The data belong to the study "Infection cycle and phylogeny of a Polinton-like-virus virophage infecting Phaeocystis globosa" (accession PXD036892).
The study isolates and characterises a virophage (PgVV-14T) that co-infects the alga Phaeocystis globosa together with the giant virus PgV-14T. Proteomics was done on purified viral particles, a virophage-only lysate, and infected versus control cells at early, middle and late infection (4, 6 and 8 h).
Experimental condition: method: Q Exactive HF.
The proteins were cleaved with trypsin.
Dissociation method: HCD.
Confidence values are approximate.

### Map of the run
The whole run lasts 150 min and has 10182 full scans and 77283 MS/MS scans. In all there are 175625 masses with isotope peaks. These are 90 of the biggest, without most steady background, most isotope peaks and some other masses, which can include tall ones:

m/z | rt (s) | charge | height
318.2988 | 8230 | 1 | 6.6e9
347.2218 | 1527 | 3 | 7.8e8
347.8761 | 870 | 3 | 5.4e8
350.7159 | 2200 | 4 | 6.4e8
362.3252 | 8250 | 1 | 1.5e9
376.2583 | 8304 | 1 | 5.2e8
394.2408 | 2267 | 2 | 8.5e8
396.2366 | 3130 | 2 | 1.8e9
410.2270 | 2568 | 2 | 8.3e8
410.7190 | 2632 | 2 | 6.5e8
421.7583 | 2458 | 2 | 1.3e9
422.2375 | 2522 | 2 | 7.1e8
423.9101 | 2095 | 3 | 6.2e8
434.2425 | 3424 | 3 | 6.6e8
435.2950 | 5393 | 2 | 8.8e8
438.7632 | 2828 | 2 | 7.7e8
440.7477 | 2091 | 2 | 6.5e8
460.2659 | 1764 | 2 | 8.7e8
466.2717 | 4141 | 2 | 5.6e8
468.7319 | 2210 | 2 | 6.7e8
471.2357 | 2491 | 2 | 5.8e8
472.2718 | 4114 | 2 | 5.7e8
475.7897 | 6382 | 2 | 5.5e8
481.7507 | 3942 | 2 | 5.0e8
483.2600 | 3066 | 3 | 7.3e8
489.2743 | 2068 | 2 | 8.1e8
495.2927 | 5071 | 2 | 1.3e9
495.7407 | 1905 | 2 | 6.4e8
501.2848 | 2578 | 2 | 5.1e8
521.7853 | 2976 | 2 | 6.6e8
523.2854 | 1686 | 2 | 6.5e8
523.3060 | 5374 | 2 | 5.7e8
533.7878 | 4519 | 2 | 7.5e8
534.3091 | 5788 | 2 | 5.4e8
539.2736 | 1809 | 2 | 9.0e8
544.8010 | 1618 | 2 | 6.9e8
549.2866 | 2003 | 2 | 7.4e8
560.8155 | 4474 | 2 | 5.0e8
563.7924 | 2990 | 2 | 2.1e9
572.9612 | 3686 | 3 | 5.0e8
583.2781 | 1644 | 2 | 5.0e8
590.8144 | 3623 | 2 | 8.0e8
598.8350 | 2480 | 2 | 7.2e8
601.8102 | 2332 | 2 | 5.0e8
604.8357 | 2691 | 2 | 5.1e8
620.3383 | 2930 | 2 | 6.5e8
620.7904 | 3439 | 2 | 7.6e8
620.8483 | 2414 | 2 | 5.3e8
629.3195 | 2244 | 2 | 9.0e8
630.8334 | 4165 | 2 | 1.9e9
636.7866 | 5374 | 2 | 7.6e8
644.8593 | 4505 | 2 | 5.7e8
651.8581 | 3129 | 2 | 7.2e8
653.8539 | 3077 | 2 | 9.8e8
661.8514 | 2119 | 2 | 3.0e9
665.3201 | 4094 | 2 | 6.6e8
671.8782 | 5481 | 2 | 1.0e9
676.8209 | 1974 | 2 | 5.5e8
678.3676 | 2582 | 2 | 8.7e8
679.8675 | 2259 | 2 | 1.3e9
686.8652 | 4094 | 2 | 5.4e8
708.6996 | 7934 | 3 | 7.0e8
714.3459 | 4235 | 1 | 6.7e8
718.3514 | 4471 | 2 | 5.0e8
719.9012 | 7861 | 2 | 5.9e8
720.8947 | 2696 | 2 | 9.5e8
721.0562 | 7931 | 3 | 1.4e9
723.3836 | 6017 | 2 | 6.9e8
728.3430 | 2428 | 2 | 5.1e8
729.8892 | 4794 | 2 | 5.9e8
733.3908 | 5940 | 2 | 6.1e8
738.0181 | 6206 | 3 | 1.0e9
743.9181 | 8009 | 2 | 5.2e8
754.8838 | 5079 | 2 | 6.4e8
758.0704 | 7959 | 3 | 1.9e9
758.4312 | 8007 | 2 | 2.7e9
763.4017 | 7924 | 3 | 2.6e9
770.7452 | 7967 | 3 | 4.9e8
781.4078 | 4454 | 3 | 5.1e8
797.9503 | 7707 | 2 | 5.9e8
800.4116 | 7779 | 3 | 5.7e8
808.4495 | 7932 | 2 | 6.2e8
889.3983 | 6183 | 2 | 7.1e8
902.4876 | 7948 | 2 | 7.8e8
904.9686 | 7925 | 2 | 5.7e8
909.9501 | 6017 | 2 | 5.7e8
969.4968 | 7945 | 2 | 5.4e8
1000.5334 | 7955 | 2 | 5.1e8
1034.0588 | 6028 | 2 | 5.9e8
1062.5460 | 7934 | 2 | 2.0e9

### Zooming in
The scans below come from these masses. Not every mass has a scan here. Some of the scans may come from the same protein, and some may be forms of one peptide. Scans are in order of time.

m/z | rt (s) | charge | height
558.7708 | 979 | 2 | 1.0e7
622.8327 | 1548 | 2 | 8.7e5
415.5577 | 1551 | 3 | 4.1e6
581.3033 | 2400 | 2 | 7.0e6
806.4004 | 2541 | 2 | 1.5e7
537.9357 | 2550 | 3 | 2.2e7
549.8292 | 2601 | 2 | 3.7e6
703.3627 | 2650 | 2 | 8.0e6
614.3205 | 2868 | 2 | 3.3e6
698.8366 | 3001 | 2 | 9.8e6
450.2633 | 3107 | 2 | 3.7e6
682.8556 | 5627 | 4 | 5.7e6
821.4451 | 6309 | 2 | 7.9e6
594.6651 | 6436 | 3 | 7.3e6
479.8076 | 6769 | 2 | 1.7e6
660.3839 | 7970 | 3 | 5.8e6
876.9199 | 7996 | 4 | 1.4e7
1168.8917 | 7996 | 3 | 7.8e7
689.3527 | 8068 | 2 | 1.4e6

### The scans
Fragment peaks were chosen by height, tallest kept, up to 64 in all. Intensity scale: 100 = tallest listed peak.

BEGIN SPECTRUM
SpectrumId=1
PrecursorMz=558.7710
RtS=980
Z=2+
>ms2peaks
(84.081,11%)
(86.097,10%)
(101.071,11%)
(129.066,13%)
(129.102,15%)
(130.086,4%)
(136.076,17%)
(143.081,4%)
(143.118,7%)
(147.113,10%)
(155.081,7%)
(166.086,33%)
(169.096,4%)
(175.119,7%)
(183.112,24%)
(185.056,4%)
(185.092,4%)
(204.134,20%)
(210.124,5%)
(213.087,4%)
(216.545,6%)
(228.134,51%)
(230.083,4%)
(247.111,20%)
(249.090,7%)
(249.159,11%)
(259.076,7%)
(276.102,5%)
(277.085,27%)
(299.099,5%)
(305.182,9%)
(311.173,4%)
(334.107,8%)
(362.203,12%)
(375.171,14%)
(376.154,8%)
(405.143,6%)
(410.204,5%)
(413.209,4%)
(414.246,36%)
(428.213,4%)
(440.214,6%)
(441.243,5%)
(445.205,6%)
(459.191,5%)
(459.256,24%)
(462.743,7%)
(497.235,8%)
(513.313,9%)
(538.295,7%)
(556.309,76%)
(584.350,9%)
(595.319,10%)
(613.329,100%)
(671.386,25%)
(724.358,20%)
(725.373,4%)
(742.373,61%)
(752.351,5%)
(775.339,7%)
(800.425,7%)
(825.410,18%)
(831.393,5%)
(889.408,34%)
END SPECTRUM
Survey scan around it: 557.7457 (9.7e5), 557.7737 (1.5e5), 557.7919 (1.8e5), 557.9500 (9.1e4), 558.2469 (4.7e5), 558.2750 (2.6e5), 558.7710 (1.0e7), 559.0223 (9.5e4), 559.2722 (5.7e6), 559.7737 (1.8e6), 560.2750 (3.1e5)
Peak annotations:
147.113  y1
204.134  y2
305.182  y3
362.203  y4
459.256  y5
556.309  y6
613.329  y7
742.373  y8
889.408  y9
445.205  y9²⁺
129.066  b2
228.134  b3
375.171  b4
129.102  y1-H2O
130.086  y1-NH3
441.243  y5-H2O
538.295  y6-H2O
595.319  y7-H2O
724.358  y8-H2O
825.410  y9-CH4SO
413.209  y9-CH4SO²⁺
210.124  b3-H2O
311.173  b4-CH4SO
440.214  b5-CH4SO
497.235  b6-CH4SO
101.071  a2
155.081  GP internal
247.111  VM[Oxidation] internal
249.090  M[Oxidation]E-CO internal
259.076  M[Oxidation]E-H2O internal
277.085  M[Oxidation]E internal
334.107  M[Oxidation]EG internal
376.154  VM[Oxidation]E internal
410.204  PPGTG internal
84.081  imm(K-NH3)
Top hit: GAVM[Oxidation]EGPPGTGK
Reliability: high
From: ATPase AAA-type core domain-containing protein (PANT1444_LOCUS8047, A0A7S0EGD0, Phaeocystis antarctica)

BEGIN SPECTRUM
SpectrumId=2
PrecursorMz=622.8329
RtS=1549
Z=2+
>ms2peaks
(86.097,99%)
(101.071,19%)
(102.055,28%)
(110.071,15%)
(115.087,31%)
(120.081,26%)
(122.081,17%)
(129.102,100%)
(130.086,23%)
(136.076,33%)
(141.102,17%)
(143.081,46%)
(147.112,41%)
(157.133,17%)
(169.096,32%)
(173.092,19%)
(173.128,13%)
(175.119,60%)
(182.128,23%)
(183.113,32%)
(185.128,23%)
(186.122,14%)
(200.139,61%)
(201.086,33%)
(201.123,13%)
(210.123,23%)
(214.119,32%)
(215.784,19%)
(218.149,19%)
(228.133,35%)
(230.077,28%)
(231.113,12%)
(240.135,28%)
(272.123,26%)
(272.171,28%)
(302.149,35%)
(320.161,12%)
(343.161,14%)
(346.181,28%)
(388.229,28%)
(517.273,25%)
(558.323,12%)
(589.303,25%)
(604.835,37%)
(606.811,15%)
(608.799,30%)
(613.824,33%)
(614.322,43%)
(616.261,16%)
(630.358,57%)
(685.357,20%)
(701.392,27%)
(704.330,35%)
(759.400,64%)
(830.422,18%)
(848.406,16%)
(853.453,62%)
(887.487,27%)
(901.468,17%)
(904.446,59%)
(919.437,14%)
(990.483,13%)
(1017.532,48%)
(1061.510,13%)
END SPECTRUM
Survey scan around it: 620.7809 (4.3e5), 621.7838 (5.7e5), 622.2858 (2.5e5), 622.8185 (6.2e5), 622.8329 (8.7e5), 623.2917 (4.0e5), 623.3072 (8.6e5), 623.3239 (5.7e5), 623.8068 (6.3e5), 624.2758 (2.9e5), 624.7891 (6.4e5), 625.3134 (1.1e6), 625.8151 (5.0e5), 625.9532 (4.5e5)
Peak annotations:
175.119  y1
346.181  y3
589.303  y5
704.330  y6
904.446  y8
1017.532  y9
228.133  b2
210.123  b2-H2O
101.071  a1
200.139  a2
613.824  precursor-H2O²⁺
614.322  precursor-NH3²⁺
86.097  imm(L/I)
Top hit: QVLSIDKDGNR
Reliability: high
From: ATPase AAA-type core domain-containing protein (PANT1444_LOCUS8047, A0A7S0EGD0, Phaeocystis antarctica)

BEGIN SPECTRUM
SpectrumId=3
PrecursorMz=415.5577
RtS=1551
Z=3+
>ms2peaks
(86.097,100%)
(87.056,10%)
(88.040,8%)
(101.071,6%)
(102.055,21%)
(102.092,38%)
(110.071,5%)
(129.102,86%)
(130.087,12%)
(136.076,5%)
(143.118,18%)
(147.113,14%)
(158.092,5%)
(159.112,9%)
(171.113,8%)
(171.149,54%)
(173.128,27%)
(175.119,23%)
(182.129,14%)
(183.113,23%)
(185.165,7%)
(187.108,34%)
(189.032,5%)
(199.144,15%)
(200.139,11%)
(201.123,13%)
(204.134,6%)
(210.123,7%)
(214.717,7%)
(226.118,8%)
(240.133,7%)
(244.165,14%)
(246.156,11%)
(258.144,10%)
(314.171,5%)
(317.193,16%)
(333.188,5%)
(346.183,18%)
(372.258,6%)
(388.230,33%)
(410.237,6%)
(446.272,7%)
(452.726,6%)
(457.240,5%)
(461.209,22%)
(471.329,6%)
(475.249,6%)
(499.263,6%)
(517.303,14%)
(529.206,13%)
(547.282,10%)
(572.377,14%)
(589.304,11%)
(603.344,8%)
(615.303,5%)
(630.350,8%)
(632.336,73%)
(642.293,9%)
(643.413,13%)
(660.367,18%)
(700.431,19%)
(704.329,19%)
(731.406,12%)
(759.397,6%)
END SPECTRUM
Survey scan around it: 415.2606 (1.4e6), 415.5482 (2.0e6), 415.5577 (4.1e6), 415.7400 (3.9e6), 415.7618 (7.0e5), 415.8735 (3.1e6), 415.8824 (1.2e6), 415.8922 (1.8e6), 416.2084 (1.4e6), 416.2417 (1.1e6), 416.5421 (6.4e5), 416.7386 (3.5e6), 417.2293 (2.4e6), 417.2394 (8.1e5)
Same neutral mass as scan 2, in a different charge state and at about the same time. Recurring here: scan 2's y1, y3, y5 and y6.
Peak annotations:
175.119  y1
346.183  y3
461.209  y4
589.304  y5
704.329  y6
452.726  y8²⁺
158.092  y1-NH3
210.123  b2-H2O
410.237  b4-H2O
101.071  a1
200.139  a2
86.097  imm(L/I)
87.056  imm(N)
88.040  imm(D)
Top hit: QVLSIDKDGNR
Reliability: high
From: ATPase AAA-type core domain-containing protein (PANT1444_LOCUS8047, A0A7S0EGD0, Phaeocystis antarctica)

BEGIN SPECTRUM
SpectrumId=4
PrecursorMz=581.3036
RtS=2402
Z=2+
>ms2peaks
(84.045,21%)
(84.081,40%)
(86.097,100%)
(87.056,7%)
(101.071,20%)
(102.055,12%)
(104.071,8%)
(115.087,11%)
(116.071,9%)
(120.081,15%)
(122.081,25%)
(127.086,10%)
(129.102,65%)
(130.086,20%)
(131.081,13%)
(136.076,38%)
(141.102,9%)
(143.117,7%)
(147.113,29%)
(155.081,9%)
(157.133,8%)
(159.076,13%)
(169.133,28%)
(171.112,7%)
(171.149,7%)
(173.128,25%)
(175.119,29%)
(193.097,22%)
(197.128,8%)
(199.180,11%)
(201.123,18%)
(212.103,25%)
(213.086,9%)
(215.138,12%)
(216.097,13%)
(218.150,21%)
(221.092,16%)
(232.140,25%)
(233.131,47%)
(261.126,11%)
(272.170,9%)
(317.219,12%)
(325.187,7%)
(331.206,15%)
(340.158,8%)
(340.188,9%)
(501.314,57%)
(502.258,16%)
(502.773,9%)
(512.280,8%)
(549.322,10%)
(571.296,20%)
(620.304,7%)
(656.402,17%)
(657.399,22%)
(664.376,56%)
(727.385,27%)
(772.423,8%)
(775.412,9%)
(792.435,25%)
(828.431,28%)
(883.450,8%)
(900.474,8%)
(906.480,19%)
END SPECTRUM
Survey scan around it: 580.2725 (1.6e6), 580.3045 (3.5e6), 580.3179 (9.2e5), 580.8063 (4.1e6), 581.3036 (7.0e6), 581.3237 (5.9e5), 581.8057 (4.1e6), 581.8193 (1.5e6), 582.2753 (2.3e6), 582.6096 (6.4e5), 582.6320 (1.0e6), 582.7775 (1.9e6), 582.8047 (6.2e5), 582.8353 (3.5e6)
Peak annotations:
175.119  y1
272.170  y2
571.296  y5
727.385  y7
828.431  y8
221.092  b2
193.097  a2
86.097  imm(L/I)
87.056  imm(N)
136.076  imm(Y)
Top hit: GYLTGVANNPR
Reliability: high
From: Vacuolar protein sorting-associated protein 54 (PANT1444_LOCUS10399, A0A7S0HPJ8, Phaeocystis antarctica)

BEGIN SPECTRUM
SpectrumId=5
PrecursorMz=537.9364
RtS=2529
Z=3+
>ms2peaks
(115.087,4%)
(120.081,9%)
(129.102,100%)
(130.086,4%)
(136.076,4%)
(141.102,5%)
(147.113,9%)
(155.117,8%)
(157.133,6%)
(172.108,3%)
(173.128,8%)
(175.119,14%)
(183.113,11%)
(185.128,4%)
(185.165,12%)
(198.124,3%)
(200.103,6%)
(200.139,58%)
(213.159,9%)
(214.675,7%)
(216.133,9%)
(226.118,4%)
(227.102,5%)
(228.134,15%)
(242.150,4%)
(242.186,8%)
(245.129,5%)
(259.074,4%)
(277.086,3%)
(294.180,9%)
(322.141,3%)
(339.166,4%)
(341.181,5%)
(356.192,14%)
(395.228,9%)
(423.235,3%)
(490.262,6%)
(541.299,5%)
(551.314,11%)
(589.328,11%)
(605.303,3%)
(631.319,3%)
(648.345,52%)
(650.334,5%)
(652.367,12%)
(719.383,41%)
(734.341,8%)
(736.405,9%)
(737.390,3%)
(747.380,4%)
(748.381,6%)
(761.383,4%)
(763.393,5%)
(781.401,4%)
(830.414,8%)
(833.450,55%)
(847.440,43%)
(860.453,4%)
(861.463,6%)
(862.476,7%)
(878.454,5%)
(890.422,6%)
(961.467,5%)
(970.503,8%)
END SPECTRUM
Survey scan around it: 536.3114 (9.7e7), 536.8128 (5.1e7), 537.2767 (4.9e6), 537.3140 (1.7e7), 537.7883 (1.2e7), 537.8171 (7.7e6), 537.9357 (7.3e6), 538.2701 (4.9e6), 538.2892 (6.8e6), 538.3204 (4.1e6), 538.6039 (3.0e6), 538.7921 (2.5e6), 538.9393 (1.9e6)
Peak annotations:
147.113  y1
294.180  y2
395.228  y3
551.314  y5
652.367  y6
781.401  y7
878.454  y8
216.133  b2
605.303  b5
734.341  b6
129.102  y1-H2O
130.086  y1-NH3
763.393  y7-H2O
860.453  y8-H2O
198.124  b2-H2O
541.299  b5-CH4SO
120.081  imm(F)
Top hit: SKIEM[Oxidation]EPETGVTFK
Reliability: fairly high
From: ATPase AAA-type core domain-containing protein (PANT1444_LOCUS8047, A0A7S0EGD0, Phaeocystis antarctica)

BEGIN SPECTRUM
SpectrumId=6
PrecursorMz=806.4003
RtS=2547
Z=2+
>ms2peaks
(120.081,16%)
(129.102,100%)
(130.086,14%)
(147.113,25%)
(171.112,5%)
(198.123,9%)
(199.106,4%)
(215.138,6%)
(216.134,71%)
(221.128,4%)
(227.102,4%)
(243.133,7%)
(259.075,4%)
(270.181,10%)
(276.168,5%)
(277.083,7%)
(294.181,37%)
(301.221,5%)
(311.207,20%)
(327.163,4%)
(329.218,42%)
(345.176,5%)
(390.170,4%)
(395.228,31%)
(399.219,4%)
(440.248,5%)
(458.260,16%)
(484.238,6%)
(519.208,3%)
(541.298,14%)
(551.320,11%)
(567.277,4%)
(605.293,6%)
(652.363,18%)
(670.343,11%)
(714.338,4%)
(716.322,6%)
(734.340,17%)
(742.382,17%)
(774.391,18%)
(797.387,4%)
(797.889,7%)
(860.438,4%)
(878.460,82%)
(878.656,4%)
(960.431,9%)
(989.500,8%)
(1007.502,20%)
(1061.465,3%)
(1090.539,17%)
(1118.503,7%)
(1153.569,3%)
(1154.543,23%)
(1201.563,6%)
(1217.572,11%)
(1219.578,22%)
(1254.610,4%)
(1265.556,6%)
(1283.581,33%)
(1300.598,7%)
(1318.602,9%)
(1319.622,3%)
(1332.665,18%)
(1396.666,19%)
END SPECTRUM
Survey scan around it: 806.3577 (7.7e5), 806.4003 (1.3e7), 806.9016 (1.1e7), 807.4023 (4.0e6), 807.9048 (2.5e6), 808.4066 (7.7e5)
The same neutral mass as scan 5, in a different charge state and at about the same time. The peaks in common include that scan's b5, b6, y1, y2, y3, y5, y6 and y8.
Peak annotations:
147.113  y1
294.181  y2
395.228  y3
551.320  y5
652.363  y6
878.460  y8
1007.502  y9
1154.543  y10
1283.581  y11
1396.666  y12
216.134  b2
329.218  b3
458.260  b4
605.293  b5
734.340  b6
960.431  b8
1118.503  b10
1217.572  b11
129.102  y1-H2O
130.086  y1-NH3
276.168  y2-H2O
989.500  y9-H2O
1090.539  y10-CH4SO
1219.578  y11-CH4SO
1332.665  y12-CH4SO
198.123  b2-H2O
199.106  b2-NH3
311.207  b3-H2O
440.248  b4-H2O
541.298  b5-CH4SO
670.343  b6-CH4SO
716.322  b6-H2O
1153.569  b11-CH4SO
1300.598  b12-H2O
301.221  a3
797.387  precursor-H2O²⁺
797.889  precursor-NH3²⁺
215.138  IE-CO internal
227.102  EP internal
243.133  IE internal
259.075  EM[Oxidation]-H2O internal
277.083  EM[Oxidation] internal
390.170  IEM[Oxidation] internal
484.238  PETGV internal
519.208  IEM[Oxidation]E internal
120.081  imm(F)
Top hit: SKIEM[Oxidation]EPETGVTFK
Reliability: high
From: ATPase AAA-type core domain-containing protein (PANT1444_LOCUS8047, A0A7S0EGD0, Phaeocystis antarctica)

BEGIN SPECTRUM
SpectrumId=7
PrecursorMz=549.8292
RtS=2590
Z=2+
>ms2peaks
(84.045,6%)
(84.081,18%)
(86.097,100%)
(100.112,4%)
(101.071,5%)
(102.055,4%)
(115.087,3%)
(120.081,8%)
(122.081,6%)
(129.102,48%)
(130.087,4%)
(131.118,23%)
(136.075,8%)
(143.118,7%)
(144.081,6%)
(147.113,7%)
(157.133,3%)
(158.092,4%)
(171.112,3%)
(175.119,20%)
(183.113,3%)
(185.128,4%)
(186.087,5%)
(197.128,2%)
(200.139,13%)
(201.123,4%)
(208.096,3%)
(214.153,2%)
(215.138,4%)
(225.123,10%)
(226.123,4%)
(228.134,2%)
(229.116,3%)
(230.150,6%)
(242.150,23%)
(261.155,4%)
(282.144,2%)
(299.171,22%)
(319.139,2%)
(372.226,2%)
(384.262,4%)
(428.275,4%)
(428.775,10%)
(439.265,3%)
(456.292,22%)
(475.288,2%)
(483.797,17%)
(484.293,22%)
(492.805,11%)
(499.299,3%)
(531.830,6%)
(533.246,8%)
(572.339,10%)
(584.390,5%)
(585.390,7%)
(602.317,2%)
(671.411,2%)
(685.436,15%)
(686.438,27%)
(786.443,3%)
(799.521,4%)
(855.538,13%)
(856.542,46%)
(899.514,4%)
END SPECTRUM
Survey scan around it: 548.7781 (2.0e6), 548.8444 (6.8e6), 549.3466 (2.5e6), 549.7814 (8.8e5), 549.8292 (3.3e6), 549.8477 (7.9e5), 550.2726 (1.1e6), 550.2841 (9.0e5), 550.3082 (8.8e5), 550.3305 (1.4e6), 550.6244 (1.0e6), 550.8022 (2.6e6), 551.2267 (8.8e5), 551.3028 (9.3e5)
Peak annotations:
147.113  y1
261.155  y2
475.288  y4
572.339  y5
671.411  y6
786.443  y7
899.514  y8
200.139  b2
129.102  y1-H2O
130.087  y1-NH3
183.113  b2-NH3
84.081  imm(K-NH3)
86.097  imm(L/I)
Top hit: AKLDVPTINK
Reliability: high
From: Uncharacterized protein (PANT1444_LOCUS9452, A0A7S0EMQ5, Phaeocystis antarctica)

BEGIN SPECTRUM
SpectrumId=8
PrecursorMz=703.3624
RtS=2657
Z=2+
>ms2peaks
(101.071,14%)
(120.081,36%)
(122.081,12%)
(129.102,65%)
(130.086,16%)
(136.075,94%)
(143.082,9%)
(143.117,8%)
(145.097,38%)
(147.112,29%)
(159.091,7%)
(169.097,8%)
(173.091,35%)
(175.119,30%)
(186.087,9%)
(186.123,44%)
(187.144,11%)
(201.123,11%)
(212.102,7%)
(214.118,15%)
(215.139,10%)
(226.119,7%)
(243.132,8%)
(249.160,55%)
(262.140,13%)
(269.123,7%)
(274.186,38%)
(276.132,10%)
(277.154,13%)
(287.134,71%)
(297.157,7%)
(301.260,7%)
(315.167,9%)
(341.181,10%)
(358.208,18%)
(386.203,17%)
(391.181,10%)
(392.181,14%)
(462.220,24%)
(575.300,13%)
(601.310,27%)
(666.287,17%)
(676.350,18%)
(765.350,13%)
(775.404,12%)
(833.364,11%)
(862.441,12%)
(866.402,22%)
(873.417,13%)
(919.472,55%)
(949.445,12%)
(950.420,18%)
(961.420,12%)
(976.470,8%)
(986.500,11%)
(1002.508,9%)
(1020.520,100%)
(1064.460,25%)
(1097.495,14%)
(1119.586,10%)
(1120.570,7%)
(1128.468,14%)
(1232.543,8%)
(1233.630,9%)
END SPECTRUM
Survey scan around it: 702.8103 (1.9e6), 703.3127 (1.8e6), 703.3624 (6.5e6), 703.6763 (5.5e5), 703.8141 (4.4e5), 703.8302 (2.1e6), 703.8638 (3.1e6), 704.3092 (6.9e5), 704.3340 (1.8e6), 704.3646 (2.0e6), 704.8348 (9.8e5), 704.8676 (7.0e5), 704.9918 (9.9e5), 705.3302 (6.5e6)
Peak annotations:
147.112  y1
262.140  y2
391.181  y3
462.220  y4
575.300  y5
676.350  y6
919.472  y9
1020.520  y10
1119.586  y11
1233.630  y12
173.091  b2
287.134  b3
386.203  b4
129.102  y1-H2O
130.086  y1-NH3
1002.508  y10-H2O
269.123  b3-H2O
145.097  a2
358.208  a4
297.157  NVT-H2O internal
315.167  NVT internal
Top hit: TANVTGSVTLAEDK
Reliability: high
From: Elongation factor Tu (PANT1444_LOCUS457, A0A7S0H8T2, Phaeocystis antarctica)

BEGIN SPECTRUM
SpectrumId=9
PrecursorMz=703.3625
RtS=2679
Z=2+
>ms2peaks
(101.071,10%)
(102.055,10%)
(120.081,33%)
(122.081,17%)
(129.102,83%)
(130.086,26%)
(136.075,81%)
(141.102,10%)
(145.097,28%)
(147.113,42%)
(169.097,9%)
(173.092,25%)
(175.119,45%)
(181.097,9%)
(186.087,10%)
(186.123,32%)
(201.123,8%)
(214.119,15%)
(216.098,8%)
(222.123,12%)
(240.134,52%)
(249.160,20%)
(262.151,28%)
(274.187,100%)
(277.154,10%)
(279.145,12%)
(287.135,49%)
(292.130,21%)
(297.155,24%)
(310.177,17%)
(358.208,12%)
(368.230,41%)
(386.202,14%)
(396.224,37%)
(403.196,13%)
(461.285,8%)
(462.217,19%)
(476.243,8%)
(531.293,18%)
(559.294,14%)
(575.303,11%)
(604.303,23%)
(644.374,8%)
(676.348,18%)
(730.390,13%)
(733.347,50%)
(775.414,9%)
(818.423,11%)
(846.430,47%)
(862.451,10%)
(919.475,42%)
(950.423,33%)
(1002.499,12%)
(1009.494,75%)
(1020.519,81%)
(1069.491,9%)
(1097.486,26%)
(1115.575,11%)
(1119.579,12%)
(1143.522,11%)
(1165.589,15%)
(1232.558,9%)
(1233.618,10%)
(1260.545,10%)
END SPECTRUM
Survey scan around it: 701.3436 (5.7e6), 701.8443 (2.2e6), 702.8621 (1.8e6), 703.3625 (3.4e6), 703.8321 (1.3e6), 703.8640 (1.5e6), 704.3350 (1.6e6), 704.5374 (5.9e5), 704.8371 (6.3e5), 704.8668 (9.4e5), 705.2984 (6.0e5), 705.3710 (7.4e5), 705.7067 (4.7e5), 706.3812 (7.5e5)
The same precursor as scan 8 and at about the same time. Recurring here: that scan's y1, y4, y5, y6, y9, y10, y11 and y12.
Peak annotations:
147.113  y1
462.217  y4
575.303  y5
676.348  y6
775.414  y7
862.451  y8
919.475  y9
1020.519  y10
1119.579  y11
1233.618  y12
173.092  b2
287.135  b3
386.202  b4
129.102  y1-H2O
130.086  y1-NH3
1002.499  y10-H2O
145.097  a2
358.208  a4
102.055  imm(E)
Top hit: TANVTGSVTLAEDK
Reliability: high
From: Elongation factor Tu (PANT1444_LOCUS457, A0A7S0H8T2, Phaeocystis antarctica)

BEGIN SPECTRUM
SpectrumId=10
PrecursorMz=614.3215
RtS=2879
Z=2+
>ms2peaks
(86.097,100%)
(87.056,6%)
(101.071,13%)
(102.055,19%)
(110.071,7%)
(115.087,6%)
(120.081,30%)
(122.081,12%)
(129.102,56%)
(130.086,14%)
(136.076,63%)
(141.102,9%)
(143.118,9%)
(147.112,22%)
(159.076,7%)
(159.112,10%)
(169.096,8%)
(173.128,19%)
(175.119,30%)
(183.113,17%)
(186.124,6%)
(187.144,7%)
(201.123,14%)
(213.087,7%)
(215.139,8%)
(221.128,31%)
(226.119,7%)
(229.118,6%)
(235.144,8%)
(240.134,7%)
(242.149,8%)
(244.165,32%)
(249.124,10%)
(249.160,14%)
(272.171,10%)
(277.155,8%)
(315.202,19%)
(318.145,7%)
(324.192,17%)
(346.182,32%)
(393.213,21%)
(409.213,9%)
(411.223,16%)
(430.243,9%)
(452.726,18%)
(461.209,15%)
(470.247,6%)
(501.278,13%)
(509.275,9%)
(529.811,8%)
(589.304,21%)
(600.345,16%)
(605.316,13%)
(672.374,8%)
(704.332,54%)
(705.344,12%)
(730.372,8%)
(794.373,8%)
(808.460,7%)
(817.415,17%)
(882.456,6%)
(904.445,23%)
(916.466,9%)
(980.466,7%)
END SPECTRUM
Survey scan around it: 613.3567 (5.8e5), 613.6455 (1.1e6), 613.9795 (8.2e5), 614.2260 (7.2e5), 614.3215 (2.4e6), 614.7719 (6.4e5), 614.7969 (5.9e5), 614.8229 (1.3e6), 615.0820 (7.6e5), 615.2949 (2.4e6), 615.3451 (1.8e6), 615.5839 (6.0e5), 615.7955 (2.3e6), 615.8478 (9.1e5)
Against scan 2, this peptide measures about 17.02 Da lighter. Recurring here: that scan's y1, y3, y5, y6 and y8.
Peak annotations:
175.119  y1
346.182  y3
461.209  y4
589.304  y5
704.332  y6
817.415  y7
409.213  y7²⁺
904.445  y8
452.726  y8²⁺
324.192  b3
411.223  b4
882.456  b8
470.247  b9²⁺
393.213  b4-H2O
183.113  a2
605.316  precursor-H2O²⁺
173.128  LS-CO internal
201.123  LS internal
229.118  ID internal
86.097  imm(L/I)
87.056  imm(N)
101.071  imm(Q)
Top hit: [Gln->pyro-Glu]-QVLSIDKDGNR
Reliability: high
From: ATPase AAA-type core domain-containing protein (PANT1444_LOCUS8047, A0A7S0EGD0, Phaeocystis antarctica)

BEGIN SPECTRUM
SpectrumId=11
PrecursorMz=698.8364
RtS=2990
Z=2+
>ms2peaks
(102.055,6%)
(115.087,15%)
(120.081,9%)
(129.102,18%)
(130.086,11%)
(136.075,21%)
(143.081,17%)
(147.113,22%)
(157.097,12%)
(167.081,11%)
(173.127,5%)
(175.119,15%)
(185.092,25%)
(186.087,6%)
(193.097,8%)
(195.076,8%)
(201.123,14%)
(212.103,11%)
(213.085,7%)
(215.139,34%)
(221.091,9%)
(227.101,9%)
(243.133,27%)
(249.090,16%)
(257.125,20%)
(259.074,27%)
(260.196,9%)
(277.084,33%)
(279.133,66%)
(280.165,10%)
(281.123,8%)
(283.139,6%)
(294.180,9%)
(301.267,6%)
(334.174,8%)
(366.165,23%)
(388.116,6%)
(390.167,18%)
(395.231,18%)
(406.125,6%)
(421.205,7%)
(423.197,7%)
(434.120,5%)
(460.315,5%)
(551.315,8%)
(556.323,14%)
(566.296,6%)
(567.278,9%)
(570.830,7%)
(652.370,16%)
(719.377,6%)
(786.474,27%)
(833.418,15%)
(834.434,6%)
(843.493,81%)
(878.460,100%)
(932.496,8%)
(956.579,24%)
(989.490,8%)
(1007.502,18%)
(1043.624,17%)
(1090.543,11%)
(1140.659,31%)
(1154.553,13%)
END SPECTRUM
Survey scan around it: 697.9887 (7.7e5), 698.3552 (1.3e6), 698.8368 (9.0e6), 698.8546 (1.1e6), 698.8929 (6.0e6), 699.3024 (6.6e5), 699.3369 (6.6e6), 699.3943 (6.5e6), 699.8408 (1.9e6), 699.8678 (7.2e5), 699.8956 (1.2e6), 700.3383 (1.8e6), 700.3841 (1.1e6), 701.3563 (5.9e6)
Compared with scan 6, this peptide measures about 215.13 Da lighter. Recurring here: that scan's y1, y2, y3, y5, y6, y8 and y9. Moved by the same mass: scan 6's b4 to 243.133 (b2 here), b5 to 390.167 (b3 here).
Peak annotations:
147.113  y1
294.180  y2
395.231  y3
551.315  y5
652.370  y6
878.460  y8
1007.502  y9
243.133  b2
390.167  b3
129.102  y1-H2O
130.086  y1-NH3
989.490  y9-H2O
1090.543  y10-CH4SO
215.139  a2
388.116  EM[Oxidation]E-H2O internal
406.125  EM[Oxidation]E internal
102.055  imm(E)
120.081  imm(F)
Top hit: IEM[Oxidation]EPETGVTFK
Reliability: high
From: ATPase AAA-type core domain-containing protein (PANT1444_LOCUS8047, A0A7S0EGD0, Phaeocystis antarctica)

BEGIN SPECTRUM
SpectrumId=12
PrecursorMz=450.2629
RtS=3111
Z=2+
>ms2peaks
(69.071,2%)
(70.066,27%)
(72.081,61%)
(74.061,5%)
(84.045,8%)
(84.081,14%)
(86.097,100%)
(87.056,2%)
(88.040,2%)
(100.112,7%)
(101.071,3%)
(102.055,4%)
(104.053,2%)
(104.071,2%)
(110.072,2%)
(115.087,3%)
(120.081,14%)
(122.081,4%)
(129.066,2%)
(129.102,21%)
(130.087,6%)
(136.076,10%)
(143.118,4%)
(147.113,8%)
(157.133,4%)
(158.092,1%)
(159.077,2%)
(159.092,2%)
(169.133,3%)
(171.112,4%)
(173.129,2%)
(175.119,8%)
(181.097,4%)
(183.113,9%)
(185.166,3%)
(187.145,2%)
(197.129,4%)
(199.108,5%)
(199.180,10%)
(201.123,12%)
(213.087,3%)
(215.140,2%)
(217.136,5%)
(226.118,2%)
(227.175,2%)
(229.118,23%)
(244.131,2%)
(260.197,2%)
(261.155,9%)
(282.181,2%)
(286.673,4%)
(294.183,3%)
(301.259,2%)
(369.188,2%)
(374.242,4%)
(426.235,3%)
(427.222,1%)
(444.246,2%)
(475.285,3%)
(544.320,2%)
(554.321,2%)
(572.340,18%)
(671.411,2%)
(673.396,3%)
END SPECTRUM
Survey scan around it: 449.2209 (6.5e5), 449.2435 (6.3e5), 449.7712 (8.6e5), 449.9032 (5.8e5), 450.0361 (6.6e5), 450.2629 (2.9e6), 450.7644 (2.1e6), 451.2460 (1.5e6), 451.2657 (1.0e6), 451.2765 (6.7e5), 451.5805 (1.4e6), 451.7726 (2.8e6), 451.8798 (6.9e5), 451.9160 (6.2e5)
Against scan 7, the neutral mass is about 199.13 Da lighter. The peaks in common include that scan's y1, y2, y4, y5 and y6.
Peak annotations:
147.113  y1
261.155  y2
374.242  y3
475.285  y4
572.340  y5
286.673  y5²⁺
671.411  y6
229.118  b2
129.102  y1-H2O
130.087  y1-NH3
244.131  y2-NH3
201.123  a2
169.133  VP-CO internal
171.112  PT-CO internal
181.097  PT-H2O internal
187.145  TI-CO internal
197.129  VP internal
199.108  PT internal
215.140  TI internal
426.235  PTIN internal
70.066  imm(P)
72.081  imm(V)
74.061  imm(T)
84.081  imm(K-NH3)
86.097  imm(L/I)
87.056  imm(N)
88.040  imm(D)
Top hit: LDVPTINK
Reliability: high
From: Uncharacterized protein (PANT1444_LOCUS9452, A0A7S0EMQ5, Phaeocystis antarctica)

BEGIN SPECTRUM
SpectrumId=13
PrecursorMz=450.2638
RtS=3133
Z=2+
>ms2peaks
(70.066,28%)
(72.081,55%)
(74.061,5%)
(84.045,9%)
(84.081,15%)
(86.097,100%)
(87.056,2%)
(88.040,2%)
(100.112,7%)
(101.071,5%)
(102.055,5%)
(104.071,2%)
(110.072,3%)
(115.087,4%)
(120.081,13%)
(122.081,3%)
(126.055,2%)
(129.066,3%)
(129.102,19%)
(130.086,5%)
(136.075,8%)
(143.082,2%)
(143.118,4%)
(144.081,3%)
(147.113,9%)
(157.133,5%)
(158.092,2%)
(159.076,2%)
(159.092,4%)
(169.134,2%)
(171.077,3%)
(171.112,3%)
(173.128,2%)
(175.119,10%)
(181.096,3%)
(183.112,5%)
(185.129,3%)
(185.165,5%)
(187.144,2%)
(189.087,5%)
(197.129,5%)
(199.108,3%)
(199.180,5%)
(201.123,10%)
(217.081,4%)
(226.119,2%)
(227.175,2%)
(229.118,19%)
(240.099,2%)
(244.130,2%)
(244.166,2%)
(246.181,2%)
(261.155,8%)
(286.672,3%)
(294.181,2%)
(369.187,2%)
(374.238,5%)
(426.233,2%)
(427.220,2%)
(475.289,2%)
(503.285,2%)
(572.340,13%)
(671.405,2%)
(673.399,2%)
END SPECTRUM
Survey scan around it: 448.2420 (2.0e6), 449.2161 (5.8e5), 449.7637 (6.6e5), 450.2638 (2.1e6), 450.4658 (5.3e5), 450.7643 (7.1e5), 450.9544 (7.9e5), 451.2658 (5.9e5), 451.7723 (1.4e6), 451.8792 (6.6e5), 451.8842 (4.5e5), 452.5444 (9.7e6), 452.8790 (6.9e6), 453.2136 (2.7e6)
The same precursor as scan 12 and at about the same time. The peaks in common include scan 12's b2, y1, y2, y3, y4, y5, y5²⁺ and y6.
Peak annotations:
147.113  y1
261.155  y2
374.238  y3
475.289  y4
572.340  y5
286.672  y5²⁺
671.405  y6
229.118  b2
129.102  y1-H2O
130.086  y1-NH3
244.130  y2-NH3
201.123  a2
169.134  VP-CO internal
171.112  PT-CO internal
181.096  PT-H2O internal
197.129  VP internal
199.108  PT internal
426.233  PTIN internal
70.066  imm(P)
72.081  imm(V)
74.061  imm(T)
84.081  imm(K-NH3)
86.097  imm(L/I)
87.056  imm(N)
88.040  imm(D)
Top hit: LDVPTINK
Reliability: high
From: Uncharacterized protein (PANT1444_LOCUS9452, A0A7S0EMQ5, Phaeocystis antarctica)

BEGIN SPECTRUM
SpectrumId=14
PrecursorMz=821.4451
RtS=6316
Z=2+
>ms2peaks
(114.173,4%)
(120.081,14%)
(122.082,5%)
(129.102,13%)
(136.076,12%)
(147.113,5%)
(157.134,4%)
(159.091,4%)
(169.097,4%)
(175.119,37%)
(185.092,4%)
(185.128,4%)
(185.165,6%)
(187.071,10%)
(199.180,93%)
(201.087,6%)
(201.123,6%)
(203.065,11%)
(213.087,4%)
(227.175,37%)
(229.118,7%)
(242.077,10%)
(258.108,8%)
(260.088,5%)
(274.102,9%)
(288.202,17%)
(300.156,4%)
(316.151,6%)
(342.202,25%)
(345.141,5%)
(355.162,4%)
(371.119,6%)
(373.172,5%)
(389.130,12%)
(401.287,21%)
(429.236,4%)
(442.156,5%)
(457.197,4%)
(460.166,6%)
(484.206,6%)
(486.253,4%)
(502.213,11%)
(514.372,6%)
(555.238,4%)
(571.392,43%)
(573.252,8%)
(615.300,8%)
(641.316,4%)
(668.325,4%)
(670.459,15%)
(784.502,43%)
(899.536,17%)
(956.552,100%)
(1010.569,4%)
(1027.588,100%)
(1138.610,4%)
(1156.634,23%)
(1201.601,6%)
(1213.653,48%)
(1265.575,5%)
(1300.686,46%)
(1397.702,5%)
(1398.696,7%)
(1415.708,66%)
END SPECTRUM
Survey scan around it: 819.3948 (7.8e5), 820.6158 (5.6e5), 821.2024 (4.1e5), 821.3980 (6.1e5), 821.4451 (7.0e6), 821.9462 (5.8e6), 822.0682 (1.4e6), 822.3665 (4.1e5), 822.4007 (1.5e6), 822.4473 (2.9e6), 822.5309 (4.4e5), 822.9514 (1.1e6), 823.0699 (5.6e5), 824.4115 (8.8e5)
Peak annotations: none made
Top hit: no reliable match

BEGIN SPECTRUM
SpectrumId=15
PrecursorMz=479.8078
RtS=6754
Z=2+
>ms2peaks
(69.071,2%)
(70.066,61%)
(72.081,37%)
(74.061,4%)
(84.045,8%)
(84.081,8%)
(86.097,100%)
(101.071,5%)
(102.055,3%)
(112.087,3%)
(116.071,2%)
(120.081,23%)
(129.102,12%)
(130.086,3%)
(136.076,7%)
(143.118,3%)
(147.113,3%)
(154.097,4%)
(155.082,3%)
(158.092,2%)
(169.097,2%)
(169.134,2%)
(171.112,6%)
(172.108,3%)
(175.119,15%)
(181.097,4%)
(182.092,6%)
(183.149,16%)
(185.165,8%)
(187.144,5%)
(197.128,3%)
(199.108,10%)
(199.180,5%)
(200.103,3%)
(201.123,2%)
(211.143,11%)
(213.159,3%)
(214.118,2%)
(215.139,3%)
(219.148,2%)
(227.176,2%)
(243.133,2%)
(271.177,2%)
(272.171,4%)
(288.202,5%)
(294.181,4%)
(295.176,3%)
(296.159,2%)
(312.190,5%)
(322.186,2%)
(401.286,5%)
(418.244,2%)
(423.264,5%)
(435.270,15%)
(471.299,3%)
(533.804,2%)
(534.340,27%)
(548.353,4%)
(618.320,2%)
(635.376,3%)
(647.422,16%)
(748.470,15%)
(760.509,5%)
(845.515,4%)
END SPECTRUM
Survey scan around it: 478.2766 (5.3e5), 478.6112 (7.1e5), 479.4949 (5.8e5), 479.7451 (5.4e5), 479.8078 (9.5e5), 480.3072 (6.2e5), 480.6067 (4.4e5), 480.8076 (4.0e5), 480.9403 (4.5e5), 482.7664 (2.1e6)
Peak annotations:
175.119  y1
534.340  y4
635.376  y5
748.470  y6
845.515  y7
423.264  y7²⁺
211.143  b2
158.092  y1-NH3
183.149  a2
471.299  precursor-NH3²⁺
187.144  LT-CO internal
197.128  LT-H2O internal
215.139  LT internal
294.181  PLT-H2O internal
312.190  PLT internal
70.066  imm(P)
72.081  imm(V)
74.061  imm(T)
86.097  imm(L/I)
112.087  imm(R-NH3)
120.081  imm(F)
Top hit: LPLTLFVR
Reliability: fairly high
From: Vacuolar protein sorting-associated protein 54 (PANT1444_LOCUS10399, A0A7S0HPJ8, Phaeocystis antarctica)

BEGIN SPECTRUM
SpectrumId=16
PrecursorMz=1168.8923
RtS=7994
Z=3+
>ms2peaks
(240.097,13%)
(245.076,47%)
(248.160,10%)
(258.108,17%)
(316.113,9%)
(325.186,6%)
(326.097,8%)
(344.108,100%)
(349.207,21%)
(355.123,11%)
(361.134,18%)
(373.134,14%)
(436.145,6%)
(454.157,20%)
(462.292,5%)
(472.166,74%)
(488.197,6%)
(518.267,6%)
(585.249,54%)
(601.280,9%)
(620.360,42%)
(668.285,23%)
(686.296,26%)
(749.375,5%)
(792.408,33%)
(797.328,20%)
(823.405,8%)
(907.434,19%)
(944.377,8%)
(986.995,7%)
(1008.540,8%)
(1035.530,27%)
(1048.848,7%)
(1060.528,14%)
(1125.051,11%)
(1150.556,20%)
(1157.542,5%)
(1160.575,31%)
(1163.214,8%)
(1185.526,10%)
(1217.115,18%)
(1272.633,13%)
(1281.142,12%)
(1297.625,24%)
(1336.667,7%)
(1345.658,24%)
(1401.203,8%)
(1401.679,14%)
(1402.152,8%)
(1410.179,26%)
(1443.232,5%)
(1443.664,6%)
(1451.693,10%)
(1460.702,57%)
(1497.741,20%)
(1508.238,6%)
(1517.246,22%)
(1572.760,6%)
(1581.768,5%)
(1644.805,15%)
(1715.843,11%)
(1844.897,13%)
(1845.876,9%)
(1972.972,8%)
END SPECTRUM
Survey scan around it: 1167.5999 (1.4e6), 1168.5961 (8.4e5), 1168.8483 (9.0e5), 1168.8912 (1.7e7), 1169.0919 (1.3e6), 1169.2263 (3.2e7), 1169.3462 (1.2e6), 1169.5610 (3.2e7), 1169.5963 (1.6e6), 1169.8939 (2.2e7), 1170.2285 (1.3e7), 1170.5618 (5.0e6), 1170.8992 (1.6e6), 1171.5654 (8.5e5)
Peak annotations:
248.160  y2
349.207  y3
462.292  y4
620.360  y6
792.408  y8
907.434  y9
1035.530  y10
518.267  y10²⁺
1150.556  y11
1297.625  y12
1497.741  y14
749.375  y14²⁺
1644.805  y15
1715.843  y16
1844.897  y17
1972.972  y18
986.995  y18²⁺
1060.528  y19²⁺
1125.051  y20²⁺
1160.575  y21²⁺
1217.115  y22²⁺
1281.142  y23²⁺
1345.658  y24²⁺
1410.179  y25²⁺
1460.702  y26²⁺
1517.246  y27²⁺
344.108  b3
472.166  b4
585.249  b5
686.296  b6
944.377  b8
1185.526  b10
1272.633  y23-NH3²⁺
1401.679  y25-NH3²⁺
1451.693  y26-H2O²⁺
1508.238  y27-H2O²⁺
1572.760  y28-NH3²⁺
326.097  b3-H2O
454.157  b4-H2O
668.285  b6-H2O
797.328  b7-H2O
316.113  a3
1163.214  precursor-NH3³⁺
240.097  EQ-H2O internal
245.076  DE internal
258.108  EQ internal
355.123  DEQ-H2O internal
373.134  DEQ internal
488.197  TEEQ internal
Top hit: [Acetyl]-GDEQLTEEQIAEFKEAFSLFDKDGDGTITTK
Reliability: high
From: Calmodulin (PANT1444_LOCUS8027, A0A7S0HL05, Phaeocystis antarctica)

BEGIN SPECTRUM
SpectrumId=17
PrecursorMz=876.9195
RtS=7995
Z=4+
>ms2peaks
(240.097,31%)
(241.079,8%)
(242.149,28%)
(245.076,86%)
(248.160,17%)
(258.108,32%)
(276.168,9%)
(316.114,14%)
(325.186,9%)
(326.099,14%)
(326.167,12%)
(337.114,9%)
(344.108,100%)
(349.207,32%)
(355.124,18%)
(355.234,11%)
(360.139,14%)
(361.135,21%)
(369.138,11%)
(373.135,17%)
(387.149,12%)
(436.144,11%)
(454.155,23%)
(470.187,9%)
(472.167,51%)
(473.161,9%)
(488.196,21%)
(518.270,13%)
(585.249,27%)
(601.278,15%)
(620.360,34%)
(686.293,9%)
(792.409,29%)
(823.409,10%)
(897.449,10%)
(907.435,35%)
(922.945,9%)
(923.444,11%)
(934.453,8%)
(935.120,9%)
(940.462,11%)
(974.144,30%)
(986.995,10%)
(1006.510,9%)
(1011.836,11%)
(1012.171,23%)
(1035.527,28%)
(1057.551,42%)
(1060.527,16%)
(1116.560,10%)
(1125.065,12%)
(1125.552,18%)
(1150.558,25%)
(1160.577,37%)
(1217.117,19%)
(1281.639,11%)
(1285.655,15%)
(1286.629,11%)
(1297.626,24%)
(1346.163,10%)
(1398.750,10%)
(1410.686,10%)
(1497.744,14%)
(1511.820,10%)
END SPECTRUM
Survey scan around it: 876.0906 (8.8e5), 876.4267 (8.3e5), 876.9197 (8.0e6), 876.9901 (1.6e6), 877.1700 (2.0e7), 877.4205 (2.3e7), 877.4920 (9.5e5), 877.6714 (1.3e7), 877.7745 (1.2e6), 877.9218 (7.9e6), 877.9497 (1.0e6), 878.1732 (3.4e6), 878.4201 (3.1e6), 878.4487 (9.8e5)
Same neutral mass as scan 16, in a different charge state and at about the same time. Recurring here: that scan's y11, y12, y14, y18²⁺, y19²⁺, y20²⁺, y21²⁺ and y22²⁺.
Peak annotations:
248.160  y2
349.207  y3
620.360  y6
792.409  y8
907.435  y9
1035.527  y10
518.270  y10²⁺
1150.558  y11
1297.626  y12
1497.744  y14
922.945  y17²⁺
986.995  y18²⁺
1060.527  y19²⁺
1125.065  y20²⁺
1160.577  y21²⁺
1217.117  y22²⁺
897.449  y24³⁺
940.462  y25³⁺
974.144  y26³⁺
1011.836  y27³⁺
344.108  b3
472.167  b4
585.249  b5
686.293  b6
326.099  b3-H2O
454.155  b4-H2O
316.114  a3
240.097  EQ-H2O internal
242.149  QL internal
245.076  DE internal
258.108  EQ internal
276.168  FK internal
355.124  DEQ-H2O internal
360.139  TEE internal
369.138  EEQ-H2O internal
373.135  DEQ internal
387.149  EEQ internal
488.196  TEEQ internal
923.444  y17²⁺ M+1
1012.171  y27³⁺ M+1
Top hit: [Acetyl]-GDEQLTEEQIAEFKEAFSLFDKDGDGTITTK
Reliability: high
From: Calmodulin (PANT1444_LOCUS8027, A0A7S0HL05, Phaeocystis antarctica)

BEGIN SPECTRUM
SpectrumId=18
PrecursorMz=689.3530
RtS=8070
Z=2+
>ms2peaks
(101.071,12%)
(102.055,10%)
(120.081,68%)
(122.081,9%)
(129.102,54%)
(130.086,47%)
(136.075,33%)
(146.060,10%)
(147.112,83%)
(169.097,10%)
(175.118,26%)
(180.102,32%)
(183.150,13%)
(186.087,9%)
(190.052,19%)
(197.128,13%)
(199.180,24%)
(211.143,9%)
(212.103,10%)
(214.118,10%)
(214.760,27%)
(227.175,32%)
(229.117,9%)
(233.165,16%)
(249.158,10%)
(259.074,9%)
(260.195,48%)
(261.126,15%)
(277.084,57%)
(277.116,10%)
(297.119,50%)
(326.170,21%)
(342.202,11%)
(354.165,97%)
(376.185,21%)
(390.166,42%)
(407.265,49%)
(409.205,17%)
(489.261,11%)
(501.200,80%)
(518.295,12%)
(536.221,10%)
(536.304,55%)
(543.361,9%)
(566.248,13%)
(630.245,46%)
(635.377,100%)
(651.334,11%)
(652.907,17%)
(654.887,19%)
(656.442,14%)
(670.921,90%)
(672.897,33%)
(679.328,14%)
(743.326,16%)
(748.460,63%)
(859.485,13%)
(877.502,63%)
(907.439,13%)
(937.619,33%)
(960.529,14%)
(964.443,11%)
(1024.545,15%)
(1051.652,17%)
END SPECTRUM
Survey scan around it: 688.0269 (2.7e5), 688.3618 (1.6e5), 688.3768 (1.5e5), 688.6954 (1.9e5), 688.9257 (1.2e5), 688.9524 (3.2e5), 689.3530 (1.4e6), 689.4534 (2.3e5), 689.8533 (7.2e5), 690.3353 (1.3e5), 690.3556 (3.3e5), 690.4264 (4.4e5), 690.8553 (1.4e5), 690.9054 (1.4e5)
Peak annotations:
147.112  y1
260.195  y2
407.265  y3
536.304  y4
635.377  y5
748.460  y6
877.502  y7
1024.545  y8
354.165  b3
501.200  b4
630.245  b5
743.326  b6
129.102  y1-H2O
130.086  y1-NH3
518.295  y4-H2O
859.485  y7-H2O
566.248  b5-CH4SO
679.328  b6-CH4SO
907.439  b8-CH4SO
326.170  a3
229.117  VE internal
259.074  M[Oxidation]E-H2O internal
261.126  LM[Oxidation] internal
277.084  M[Oxidation]E internal
277.116  EF internal
342.202  EIV internal
376.185  VEF internal
390.166  ELM[Oxidation] internal
101.071  imm(Q)
102.055  imm(E)
120.081  imm(F)
Top hit: [Gln->pyro-Glu]-QELM[Oxidation]EIVEFLK
Reliability: high
From: ATPase AAA-type core domain-containing protein (PANT1444_LOCUS8047, A0A7S0EGD0, Phaeocystis antarctica)

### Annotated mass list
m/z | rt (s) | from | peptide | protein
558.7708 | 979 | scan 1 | GAVM[Oxidation]EGPPGTGK | ATPase AAA-type core domain-containing protein (A0A7S0EGD0)
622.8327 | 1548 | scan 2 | QVLSIDKDGNR | ATPase AAA-type core domain-containing protein (A0A7S0EGD0)
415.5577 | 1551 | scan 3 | QVLSIDKDGNR | ATPase AAA-type core domain-containing protein (A0A7S0EGD0)
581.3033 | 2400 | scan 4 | GYLTGVANNPR | Vacuolar protein sorting-associated protein 54 (A0A7S0HPJ8)
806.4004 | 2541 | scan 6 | SKIEM[Oxidation]EPETGVTFK | ATPase AAA-type core domain-containing protein (A0A7S0EGD0)
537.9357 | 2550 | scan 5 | SKIEM[Oxidation]EPETGVTFK | ATPase AAA-type core domain-containing protein (A0A7S0EGD0)
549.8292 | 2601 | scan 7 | AKLDVPTINK | Uncharacterized protein (A0A7S0EMQ5)
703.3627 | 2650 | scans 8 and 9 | TANVTGSVTLAEDK | Elongation factor Tu (A0A7S0H8T2)
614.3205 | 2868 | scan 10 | [Gln->pyro-Glu]-QVLSIDKDGNR | ATPase AAA-type core domain-containing protein (A0A7S0EGD0)
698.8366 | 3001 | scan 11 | IEM[Oxidation]EPETGVTFK | ATPase AAA-type core domain-containing protein (A0A7S0EGD0)
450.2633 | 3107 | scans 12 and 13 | LDVPTINK | Uncharacterized protein (A0A7S0EMQ5)
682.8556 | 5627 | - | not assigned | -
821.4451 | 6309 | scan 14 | not assigned | -
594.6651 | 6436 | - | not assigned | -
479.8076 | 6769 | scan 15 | LPLTLFVR | Vacuolar protein sorting-associated protein 54 (A0A7S0HPJ8)
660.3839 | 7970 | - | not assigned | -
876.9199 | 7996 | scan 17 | [Acetyl]-GDEQLTEEQIAEFKEAFSLFDKDGDGTITTK | Calmodulin (A0A7S0HL05)
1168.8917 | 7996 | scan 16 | [Acetyl]-GDEQLTEEQIAEFKEAFSLFDKDGDGTITTK | Calmodulin (A0A7S0HL05)
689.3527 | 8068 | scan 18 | [Gln->pyro-Glu]-QELM[Oxidation]EIVEFLK | ATPase AAA-type core domain-containing protein (A0A7S0EGD0)

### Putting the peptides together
- Scans 1, 2, 3, 5, 6, 10, 11 and 18: 5 peptides of ATPase AAA-type core domain-containing protein (PANT1444_LOCUS8047, A0A7S0EGD0, Phaeocystis antarctica). These scans cover residues 115-125, 210-223, 233-243 and 258-269 of its 291 residues.
- Scans 4 and 15: 2 peptides of Vacuolar protein sorting-associated protein 54 (PANT1444_LOCUS10399, A0A7S0HPJ8, Phaeocystis antarctica). These scans cover residues 9-19 and 528-535 of its 892 residues.
- Scans 7, 12 and 13: 2 peptides of Uncharacterized protein (PANT1444_LOCUS9452, A0A7S0EMQ5, Phaeocystis antarctica). These scans cover residues 61-70 of its 171 residues.